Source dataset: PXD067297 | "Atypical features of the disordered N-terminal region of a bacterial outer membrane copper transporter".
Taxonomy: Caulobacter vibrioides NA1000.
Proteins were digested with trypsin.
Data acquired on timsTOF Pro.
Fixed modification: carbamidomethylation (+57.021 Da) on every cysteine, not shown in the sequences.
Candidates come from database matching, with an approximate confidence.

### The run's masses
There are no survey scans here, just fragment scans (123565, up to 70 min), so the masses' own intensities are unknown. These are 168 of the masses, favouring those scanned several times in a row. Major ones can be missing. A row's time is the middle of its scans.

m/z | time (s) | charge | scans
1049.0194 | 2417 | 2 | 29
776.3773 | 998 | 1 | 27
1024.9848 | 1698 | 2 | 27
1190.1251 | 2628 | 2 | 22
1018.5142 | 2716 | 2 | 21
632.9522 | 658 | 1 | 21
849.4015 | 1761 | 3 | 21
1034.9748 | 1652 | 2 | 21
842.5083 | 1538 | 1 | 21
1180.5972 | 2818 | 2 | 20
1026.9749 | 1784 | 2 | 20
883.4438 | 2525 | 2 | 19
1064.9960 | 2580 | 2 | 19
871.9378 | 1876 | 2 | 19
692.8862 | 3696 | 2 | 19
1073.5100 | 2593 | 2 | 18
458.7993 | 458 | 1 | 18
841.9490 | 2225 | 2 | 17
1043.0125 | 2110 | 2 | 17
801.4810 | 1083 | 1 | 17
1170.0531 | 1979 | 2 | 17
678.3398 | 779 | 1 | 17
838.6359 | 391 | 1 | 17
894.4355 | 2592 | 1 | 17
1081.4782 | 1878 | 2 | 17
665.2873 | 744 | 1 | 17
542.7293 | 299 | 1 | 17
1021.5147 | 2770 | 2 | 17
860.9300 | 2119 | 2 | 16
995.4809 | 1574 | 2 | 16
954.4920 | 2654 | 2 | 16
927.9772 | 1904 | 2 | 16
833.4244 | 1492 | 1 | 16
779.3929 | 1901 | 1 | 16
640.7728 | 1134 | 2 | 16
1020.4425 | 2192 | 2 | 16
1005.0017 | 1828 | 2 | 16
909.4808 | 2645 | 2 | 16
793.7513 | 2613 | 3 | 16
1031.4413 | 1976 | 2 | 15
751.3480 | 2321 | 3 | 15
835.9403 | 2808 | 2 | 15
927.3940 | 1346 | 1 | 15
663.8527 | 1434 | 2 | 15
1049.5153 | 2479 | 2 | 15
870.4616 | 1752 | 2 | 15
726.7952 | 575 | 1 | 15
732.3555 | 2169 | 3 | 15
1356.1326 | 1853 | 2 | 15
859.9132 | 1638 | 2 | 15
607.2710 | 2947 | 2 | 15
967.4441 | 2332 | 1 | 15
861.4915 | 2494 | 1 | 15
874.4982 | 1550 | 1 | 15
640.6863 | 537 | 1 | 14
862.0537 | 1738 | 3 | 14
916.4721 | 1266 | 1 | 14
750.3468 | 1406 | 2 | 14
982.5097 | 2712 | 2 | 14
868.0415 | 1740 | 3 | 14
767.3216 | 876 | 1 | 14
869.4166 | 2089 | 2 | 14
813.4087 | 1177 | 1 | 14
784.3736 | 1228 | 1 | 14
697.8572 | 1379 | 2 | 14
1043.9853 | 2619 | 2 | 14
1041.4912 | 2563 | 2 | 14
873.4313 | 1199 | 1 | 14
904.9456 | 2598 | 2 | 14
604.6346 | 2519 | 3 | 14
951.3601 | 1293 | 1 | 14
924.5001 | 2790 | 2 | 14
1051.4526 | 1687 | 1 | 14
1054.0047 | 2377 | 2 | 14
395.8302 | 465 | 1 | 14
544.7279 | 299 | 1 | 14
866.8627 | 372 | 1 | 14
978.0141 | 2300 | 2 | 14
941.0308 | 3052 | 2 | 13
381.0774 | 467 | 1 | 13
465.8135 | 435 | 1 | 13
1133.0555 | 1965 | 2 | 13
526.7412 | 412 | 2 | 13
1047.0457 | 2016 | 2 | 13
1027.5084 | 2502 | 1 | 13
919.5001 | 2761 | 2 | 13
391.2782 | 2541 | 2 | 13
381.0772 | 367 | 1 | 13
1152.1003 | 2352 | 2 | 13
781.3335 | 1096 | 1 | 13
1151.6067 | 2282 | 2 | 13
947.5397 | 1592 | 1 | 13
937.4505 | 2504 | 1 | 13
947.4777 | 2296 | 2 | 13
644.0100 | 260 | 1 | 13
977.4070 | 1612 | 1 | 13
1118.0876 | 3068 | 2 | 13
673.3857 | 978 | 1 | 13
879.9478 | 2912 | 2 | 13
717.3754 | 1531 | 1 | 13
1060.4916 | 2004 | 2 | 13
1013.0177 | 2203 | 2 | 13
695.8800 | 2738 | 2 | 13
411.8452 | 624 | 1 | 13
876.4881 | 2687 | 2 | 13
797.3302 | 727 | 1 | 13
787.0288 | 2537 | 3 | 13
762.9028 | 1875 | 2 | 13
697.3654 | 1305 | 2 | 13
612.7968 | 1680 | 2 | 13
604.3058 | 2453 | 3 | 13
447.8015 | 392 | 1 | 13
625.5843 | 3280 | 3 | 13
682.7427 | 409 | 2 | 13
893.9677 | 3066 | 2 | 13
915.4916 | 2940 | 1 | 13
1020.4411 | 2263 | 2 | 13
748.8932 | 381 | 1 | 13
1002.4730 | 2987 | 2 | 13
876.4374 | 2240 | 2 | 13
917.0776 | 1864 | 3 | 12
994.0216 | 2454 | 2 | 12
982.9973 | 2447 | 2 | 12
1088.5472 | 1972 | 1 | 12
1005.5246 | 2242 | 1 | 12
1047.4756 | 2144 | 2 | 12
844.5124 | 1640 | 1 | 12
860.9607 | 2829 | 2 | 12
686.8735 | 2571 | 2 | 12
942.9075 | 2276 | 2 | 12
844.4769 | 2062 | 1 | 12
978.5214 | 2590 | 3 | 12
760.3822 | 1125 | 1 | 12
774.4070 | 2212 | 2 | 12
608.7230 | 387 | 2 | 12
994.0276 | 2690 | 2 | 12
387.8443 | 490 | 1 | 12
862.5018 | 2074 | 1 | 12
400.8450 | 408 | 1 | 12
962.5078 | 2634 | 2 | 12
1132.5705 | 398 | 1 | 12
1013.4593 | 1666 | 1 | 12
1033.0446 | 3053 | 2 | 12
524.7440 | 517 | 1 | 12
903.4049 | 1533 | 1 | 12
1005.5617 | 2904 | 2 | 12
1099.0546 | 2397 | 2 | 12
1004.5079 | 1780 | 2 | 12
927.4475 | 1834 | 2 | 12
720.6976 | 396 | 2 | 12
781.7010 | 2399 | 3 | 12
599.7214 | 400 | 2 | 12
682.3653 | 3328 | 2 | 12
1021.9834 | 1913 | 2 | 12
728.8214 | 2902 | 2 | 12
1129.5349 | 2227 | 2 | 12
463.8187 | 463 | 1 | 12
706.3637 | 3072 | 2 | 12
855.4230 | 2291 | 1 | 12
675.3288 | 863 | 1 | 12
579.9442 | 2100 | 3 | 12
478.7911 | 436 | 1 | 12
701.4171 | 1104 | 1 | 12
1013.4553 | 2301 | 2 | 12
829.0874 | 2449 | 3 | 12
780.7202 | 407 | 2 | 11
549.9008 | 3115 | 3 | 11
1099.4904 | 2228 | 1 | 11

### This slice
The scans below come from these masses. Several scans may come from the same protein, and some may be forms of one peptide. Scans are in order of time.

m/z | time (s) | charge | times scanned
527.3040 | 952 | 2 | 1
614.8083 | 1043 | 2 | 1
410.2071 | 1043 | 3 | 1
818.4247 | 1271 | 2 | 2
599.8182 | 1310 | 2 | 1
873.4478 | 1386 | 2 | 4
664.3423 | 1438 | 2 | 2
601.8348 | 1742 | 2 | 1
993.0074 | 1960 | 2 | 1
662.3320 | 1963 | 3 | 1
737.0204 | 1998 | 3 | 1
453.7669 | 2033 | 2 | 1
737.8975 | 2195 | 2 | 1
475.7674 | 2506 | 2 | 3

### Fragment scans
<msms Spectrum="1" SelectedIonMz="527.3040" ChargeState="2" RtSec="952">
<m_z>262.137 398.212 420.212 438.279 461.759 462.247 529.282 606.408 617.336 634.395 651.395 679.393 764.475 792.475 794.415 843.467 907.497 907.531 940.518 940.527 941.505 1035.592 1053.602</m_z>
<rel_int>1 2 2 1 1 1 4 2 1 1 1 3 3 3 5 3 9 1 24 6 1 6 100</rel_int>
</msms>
Interpretation: LPARPVSADK (prob. 0.99)
Peaks accounted for: 1053.602 [precursor], 940.518 [y9], 907.497 [b9], 792.475 [b8], 843.467 [y8], 764.475 [a8], 420.212 [y4], 606.408 [a6], 438.279 [b4], 462.247 [y9-17(2+)], 461.759 [y9-18(2+)], 634.395 [b6], 262.137 [y2]

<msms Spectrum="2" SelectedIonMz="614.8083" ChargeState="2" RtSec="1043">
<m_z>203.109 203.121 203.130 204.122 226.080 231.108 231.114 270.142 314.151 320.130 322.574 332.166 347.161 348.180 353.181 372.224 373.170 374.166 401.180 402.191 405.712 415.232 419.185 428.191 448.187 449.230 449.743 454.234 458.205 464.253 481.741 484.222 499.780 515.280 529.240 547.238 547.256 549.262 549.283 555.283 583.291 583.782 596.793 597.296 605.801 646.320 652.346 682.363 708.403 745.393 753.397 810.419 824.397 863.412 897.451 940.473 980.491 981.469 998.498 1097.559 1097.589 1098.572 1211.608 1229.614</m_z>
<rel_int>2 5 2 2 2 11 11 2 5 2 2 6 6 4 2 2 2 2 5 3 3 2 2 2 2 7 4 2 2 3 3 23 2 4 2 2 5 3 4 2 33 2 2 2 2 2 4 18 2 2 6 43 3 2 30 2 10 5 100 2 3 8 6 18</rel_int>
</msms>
Interpretation: MVTSGAVVHGDR (prob. 0.99)
Peaks accounted for: 998.498 [y10], 810.419 [y8], 583.291 [y5], 897.451 [y9], 484.222 [y4], 682.363 [y6], 231.114 [b2], 980.491 [y10-18], 449.230 [y9(2+)], 753.397 [y7], 332.166 [b3], 347.161 [y3], 203.121 [a2], 314.151 [b3-18], 981.469 [y10-17], 401.180 [b4-18], 547.256 [b6], 549.283 [y11(2+)], 405.712 [y8(2+)], 529.240 [b6-18], 646.320 [b7], 1097.559 [y11], 605.801 [precursor-18(2+)], 745.393 [b8], 458.205 [b5-18]

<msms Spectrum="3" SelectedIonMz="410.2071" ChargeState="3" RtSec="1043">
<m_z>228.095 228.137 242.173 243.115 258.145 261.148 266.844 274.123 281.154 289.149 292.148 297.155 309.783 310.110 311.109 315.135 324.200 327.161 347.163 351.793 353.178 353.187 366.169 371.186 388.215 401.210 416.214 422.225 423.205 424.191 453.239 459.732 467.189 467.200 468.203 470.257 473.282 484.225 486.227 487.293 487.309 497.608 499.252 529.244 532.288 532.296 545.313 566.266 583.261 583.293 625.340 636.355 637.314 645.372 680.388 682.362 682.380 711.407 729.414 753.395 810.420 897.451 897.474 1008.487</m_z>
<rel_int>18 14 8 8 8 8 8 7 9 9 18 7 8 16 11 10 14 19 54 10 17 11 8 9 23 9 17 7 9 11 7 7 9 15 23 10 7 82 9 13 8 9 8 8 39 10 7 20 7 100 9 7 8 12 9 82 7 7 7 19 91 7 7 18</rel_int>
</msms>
Same neutral mass as scan 2, at another charge and at about the same time. The peaks in common include that scan's y3, y4, y5, y6, y7, y8 and y9.
Interpretation: MVTSGAVVHGDR (prob. 0.99)
Peaks accounted for: 583.293 [y5], 810.420 [y8], 682.362 [y6], 484.225 [y4], 347.163 [y3], 566.266 [y5-17], 753.395 [y7], 292.148 [y5(2+)], 467.200 [y4-17], 529.244 [b6-18], 897.451 [y9]

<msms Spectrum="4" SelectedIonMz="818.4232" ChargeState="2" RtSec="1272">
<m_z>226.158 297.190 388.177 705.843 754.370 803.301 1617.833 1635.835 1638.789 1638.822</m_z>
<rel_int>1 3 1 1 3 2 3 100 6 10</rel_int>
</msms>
Interpretation: KPAPGDTSPIRPPSSE (prob. 0.55); alternatively another sequence or form (prob. 0.45)
Peaks accounted for: 1635.835 [precursor], 297.190 [b3], 754.370 [b8], 226.158 [b2], 705.843 [y14(2+)]

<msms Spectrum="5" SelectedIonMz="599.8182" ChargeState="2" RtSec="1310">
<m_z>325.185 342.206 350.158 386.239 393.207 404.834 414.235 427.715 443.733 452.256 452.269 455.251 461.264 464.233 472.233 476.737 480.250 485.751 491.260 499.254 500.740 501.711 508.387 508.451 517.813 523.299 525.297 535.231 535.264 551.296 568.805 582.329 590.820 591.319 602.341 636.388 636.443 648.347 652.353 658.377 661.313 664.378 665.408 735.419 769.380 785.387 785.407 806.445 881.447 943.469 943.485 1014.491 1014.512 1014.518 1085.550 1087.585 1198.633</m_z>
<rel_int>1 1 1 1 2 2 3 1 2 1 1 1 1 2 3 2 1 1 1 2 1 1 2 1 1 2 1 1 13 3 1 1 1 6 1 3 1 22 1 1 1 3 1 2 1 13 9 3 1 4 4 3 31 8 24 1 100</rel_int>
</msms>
Interpretation: LAAGTHLAAMSR (prob. 0.99)
Peaks accounted for: 1198.633 [precursor], 1014.512 [y10], 1085.550 [y11], 648.347 [y6], 535.264 [y5], 785.407 [y7], 943.485 [y9], 551.296 [b6], 664.378 [b7], 414.235 [b5], 806.445 [b9], 393.207 [y7(2+)], 735.419 [b8], 523.299 [a6], 464.233 [y4], 443.733 [y8(2+)], 499.254 [y10-17(2+)], 590.820 [precursor-18(2+)], 386.239 [a5]

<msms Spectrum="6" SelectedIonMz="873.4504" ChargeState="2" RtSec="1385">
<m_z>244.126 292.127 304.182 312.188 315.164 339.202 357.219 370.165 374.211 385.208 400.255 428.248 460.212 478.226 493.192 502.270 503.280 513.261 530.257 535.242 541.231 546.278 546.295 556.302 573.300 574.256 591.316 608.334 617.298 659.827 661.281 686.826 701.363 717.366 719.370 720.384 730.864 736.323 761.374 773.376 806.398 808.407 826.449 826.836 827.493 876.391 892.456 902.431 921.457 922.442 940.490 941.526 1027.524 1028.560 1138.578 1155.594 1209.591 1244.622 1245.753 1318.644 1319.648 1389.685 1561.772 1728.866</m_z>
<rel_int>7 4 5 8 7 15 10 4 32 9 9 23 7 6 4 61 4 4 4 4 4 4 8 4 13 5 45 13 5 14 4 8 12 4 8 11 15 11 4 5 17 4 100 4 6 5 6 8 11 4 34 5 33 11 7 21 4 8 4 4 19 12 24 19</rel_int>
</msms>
Interpretation: AITAAYQSNPNIQAQR (prob. 0.99)
Peaks accounted for: 826.449 [y7], 502.270 [y4], 591.316 [b6], 940.490 [y8], 1027.524 [y9], 374.211 [y3], 1561.772 [y14], 428.248 [b5], 1155.594 [y10], 806.398 [b8], 730.864 [y13(2+)], 339.202 [b4-18], 659.827 [y11(2+)], 573.300 [b6-18], 1389.685 [y12], 701.363 [b7-18], 400.255 [a5], 1244.622 [b12], 686.826 [y12-17(2+)], 902.431 [b9-18], 719.370 [b7], 244.126 [internal TAA], 292.127 [internal YQ], 1318.644 [y11]

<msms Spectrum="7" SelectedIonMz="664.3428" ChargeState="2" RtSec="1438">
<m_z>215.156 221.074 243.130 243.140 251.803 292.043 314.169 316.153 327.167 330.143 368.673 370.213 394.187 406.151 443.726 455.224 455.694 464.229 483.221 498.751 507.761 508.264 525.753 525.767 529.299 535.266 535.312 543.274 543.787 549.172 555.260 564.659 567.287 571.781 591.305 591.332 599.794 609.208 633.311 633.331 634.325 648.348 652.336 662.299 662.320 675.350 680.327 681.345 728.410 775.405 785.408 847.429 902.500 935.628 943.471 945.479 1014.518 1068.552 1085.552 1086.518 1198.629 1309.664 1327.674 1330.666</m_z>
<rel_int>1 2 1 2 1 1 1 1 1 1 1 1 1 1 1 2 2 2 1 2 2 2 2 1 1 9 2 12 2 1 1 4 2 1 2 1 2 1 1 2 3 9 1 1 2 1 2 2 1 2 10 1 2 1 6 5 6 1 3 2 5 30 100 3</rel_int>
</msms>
Against scan 5, this peptide measures about 129.05 Da heavier. Recurring here: scan 5's y4, y5, y6, y7, y8(2+), y9, y10 and y11. Shifted by that mass: that scan's b5 to 543.274 (b6 here).
Interpretation: ELAAGTHLAAMSR (prob. 0.99)
Peaks accounted for: 1327.674 [precursor], 543.274 [b6], 785.408 [y7], 535.266 [y5], 648.348 [y6], 1014.518 [y10], 943.471 [y9], 1198.629 [y12], 1085.552 [y11], 680.327 [b7], 464.229 [y4], 498.751 [y10-18(2+)], 662.320 [b7-18], 507.761 [y10(2+)], 775.405 [b8-18], 591.305 [y12-17(2+)], 243.130 [b2], 443.726 [y8(2+)], 314.169 [b3], 652.336 [a7]

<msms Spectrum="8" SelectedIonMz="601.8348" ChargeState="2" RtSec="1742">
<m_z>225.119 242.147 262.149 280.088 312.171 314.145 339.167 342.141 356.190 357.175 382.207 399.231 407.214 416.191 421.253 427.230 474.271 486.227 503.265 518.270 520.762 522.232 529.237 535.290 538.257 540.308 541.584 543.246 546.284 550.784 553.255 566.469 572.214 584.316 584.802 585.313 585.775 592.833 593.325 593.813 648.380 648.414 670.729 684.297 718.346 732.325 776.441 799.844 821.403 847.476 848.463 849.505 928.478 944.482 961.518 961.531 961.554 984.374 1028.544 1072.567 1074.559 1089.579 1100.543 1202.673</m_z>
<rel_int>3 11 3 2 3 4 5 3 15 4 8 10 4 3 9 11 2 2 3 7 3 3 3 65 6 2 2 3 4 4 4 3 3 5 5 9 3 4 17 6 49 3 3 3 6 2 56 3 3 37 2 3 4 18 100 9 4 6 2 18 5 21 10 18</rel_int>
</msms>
Interpretation: LQNAQINFVR (prob. 0.99)
Peaks accounted for: 961.518 [y8], 535.290 [y4], 776.441 [y6], 648.380 [y5], 847.476 [y7], 1089.579 [y9], 944.482 [y8-17], 1072.567 [y9-17], 593.325 [precursor-17(2+)], 356.190 [b3], 427.230 [b4], 242.147 [b2], 399.231 [a4], 421.253 [y3], 518.270 [y4-17], 538.257 [b5-17], 339.167 [b3-17], 314.145 [internal QNA], 592.833 [precursor-18(2+)], 1028.544 [b9], 474.271 [internal INFV]

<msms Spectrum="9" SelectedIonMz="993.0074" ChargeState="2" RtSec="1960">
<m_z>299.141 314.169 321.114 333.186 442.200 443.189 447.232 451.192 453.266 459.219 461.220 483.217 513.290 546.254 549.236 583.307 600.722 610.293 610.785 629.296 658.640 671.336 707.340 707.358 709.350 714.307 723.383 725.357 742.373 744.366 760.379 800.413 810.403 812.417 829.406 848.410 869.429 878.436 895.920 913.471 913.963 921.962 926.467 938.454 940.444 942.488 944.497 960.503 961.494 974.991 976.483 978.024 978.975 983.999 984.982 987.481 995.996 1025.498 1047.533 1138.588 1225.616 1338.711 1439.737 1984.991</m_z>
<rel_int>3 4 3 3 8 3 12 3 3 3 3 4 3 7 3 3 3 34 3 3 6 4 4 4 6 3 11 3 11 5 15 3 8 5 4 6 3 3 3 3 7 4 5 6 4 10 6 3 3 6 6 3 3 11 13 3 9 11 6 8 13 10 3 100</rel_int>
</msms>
Interpretation: AASQTSTLSLSQSLYTNGR (prob. 0.90)
Peaks accounted for: 1984.991 [precursor], 610.293 [y5], 760.379 [b8], 1225.616 [y11], 447.232 [y4], 723.383 [y6], 1025.498 [y9], 983.999 [precursor-18(2+)], 742.373 [b8-18], 1338.711 [y12], 942.488 [b10-18], 1138.588 [y10], 442.200 [b5-17], 810.403 [y7], 546.254 [b6], 1047.533 [b11], 938.454 [y8], 829.406 [b9-18], 921.962 [y17(2+)], 459.219 [b5], 878.436 [y16(2+)], 960.503 [b10], 629.296 [b7-18], 869.429 [y16-18(2+)], 1439.737 [y13]

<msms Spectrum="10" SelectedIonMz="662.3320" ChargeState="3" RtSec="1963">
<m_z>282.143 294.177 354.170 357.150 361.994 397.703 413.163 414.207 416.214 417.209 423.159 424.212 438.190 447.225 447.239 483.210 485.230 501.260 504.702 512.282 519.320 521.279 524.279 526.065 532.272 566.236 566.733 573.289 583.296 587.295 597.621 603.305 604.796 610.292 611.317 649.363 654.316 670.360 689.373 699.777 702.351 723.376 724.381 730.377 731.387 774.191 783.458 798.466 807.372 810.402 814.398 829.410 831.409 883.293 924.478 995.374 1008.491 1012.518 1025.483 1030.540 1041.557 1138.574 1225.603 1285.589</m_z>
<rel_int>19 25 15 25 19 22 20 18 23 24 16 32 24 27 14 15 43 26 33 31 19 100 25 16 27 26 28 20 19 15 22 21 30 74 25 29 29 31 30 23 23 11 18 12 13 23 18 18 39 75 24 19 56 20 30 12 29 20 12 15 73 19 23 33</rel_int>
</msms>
Same neutral mass as scan 9, in a different charge state and at about the same time. The peaks in common include that scan's y4, y5, y6, y7, y9, y10 and y11.
Interpretation: AASQTSTLSLSQSLYTNGR (prob. 0.90)
Peaks accounted for: 810.402 [y7], 610.292 [y5], 604.796 [y11-17(2+)], 447.225 [y4], 814.398 [y15(2+)], 1225.603 [y11], 829.410 [b9-18], 1138.574 [y10], 1025.483 [y9], 723.376 [y6]

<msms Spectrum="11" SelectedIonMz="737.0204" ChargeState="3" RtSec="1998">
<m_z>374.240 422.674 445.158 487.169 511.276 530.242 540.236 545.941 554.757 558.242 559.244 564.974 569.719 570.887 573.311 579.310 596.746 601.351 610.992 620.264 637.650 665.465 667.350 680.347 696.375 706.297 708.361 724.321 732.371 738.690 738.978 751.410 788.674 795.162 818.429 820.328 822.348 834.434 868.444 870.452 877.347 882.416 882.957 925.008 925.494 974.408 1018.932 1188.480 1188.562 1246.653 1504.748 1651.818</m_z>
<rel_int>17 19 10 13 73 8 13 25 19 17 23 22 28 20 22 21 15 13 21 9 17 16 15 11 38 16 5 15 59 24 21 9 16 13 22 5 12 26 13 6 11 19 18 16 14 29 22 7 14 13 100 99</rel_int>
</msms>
Interpretation: VDDDLFDGPVDPPRPTSNPR (prob. 0.90)
Peaks accounted for: 1504.748 [y14], 1651.818 [y15], 511.276 [y9(2+)], 974.408 [b9], 882.957 [y16(2+)], 558.242 [b5], 540.236 [b5-18], 877.347 [b8], 445.158 [b4], 530.242 [a5], 820.328 [b7]

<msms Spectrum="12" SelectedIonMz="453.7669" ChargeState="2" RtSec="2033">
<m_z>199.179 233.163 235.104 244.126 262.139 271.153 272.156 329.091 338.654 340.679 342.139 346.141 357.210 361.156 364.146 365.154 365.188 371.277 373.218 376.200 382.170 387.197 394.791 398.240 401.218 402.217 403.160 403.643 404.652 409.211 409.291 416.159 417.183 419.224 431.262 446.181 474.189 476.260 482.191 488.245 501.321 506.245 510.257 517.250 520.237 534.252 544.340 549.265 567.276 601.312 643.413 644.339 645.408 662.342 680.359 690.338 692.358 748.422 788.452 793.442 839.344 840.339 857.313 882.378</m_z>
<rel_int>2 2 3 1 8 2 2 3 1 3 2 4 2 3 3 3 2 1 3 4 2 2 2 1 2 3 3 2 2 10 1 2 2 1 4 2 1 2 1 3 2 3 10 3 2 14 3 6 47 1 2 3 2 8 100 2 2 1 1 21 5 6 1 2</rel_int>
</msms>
Interpretation: LIIGTFDK (prob. 0.99)
Peaks accounted for: 680.359 [y6], 567.276 [y5], 793.442 [y7], 409.211 [y3], 510.257 [y4], 262.139 [y2], 662.342 [y6-18], 549.265 [y5-18], 346.141 [internal TFD-18], 340.679 [y6(2+)], 364.146 [internal TFD], 199.179 [a2], 645.408 [b6], 244.126 [y2-18]

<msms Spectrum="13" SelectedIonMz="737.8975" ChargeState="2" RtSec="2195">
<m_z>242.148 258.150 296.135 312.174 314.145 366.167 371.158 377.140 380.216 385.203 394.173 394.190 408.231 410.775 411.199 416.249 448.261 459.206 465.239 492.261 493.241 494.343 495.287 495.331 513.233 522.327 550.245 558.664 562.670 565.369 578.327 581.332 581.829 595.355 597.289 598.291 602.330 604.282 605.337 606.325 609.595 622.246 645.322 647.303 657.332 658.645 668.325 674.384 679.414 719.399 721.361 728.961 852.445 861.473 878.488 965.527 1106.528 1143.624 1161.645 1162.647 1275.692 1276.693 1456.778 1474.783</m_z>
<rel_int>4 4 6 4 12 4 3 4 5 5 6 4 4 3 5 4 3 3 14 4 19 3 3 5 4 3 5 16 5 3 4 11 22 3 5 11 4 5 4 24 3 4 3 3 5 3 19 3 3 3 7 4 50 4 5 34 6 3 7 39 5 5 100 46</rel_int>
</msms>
Interpretation: QANPVLLAAGYTEK (prob. 0.99)
Peaks accounted for: 852.445 [y8], 1474.783 [precursor], 965.527 [y9], 606.325 [b6-17], 668.325 [y6], 493.241 [b5-17], 314.145 [b3], 581.332 [y11(2+)], 1161.645 [y11], 721.361 [y7-18], 394.173 [b4-17], 296.135 [b3-18], 411.199 [b4], 597.289 [y5], 1276.693 [y12 iso1], 1275.692 [y12], 861.473 [b9-17], 605.337 [b6-18], 492.261 [b5-18], 565.369 [internal PVLLAA], 719.399 [b7-17], 1143.624 [y11-18]

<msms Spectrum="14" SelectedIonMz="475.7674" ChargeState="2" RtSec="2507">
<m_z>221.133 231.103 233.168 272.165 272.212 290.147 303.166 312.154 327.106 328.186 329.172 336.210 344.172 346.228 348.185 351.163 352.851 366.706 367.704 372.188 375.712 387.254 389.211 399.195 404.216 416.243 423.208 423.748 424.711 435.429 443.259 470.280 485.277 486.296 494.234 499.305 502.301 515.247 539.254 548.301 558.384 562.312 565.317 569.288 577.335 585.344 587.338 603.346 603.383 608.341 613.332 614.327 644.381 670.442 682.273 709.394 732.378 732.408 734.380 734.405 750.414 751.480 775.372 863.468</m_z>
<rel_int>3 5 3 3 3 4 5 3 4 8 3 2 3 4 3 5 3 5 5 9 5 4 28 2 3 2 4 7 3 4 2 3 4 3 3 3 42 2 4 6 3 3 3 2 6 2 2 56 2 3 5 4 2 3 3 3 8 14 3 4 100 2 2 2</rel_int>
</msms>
Interpretation: SLFTLVDR (prob. 0.98)
Peaks accounted for: 750.414 [y6], 603.346 [y5], 502.301 [y4], 389.211 [y3], 732.408 [y6-18], 372.188 [y3-17], 328.186 [internal LVD], 423.748 [y7-17(2+)], 366.706 [y6-18(2+)], 375.712 [y6(2+)], 485.277 [y4-17], 290.147 [y2], 348.185 [b3], 562.312 [b5], 585.344 [y5-18]

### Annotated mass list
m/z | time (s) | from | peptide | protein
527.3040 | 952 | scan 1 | LPARPVSADK | rsaFa
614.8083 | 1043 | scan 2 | MVTSGAVVHGDR | dusA
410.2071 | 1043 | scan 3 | MVTSGAVVHGDR | dusA
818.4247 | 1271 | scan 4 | KPAPGDTSPIRPPSSE (uncertain) | rsaFa, if the peptide is right
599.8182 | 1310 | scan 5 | LAAGTHLAAMSR | dusA
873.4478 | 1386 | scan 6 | AITAAYQSNPNIQAQR | rsaFa
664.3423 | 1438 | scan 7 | ELAAGTHLAAMSR | dusA
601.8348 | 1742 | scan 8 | LQNAQINFVR | rsaFa
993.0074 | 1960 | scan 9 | AASQTSTLSLSQSLYTNGR | rsaFa
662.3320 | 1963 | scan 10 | AASQTSTLSLSQSLYTNGR | rsaFa
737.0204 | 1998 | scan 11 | VDDDLFDGPVDPPRPTSNPR | pflI
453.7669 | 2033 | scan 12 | LIIGTFDK | rsaFa
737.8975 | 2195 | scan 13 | QANPVLLAAGYTEK | rsaFa
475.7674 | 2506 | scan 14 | SLFTLVDR | dusA

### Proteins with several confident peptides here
- Scans 1, 6, 8, 9, 10, 12 and 13: 6 peptides of Type I secretion outer membrane protein RsaFa (rsaFa, A0A0H3C731). These scans cover residues 38-53, 96-114, 250-263, 402-411, 461-468 and 493-502 of its 527 residues. Scan 4 may belong here too.
- Scans 2, 3, 5, 7 and 14: 4 peptides of tRNA-dihydrouridine(20/20a) synthase (dusA, A0A0H3C7X0). These scans cover residues 42-53, 151-158 and 274-286 of its 341 residues.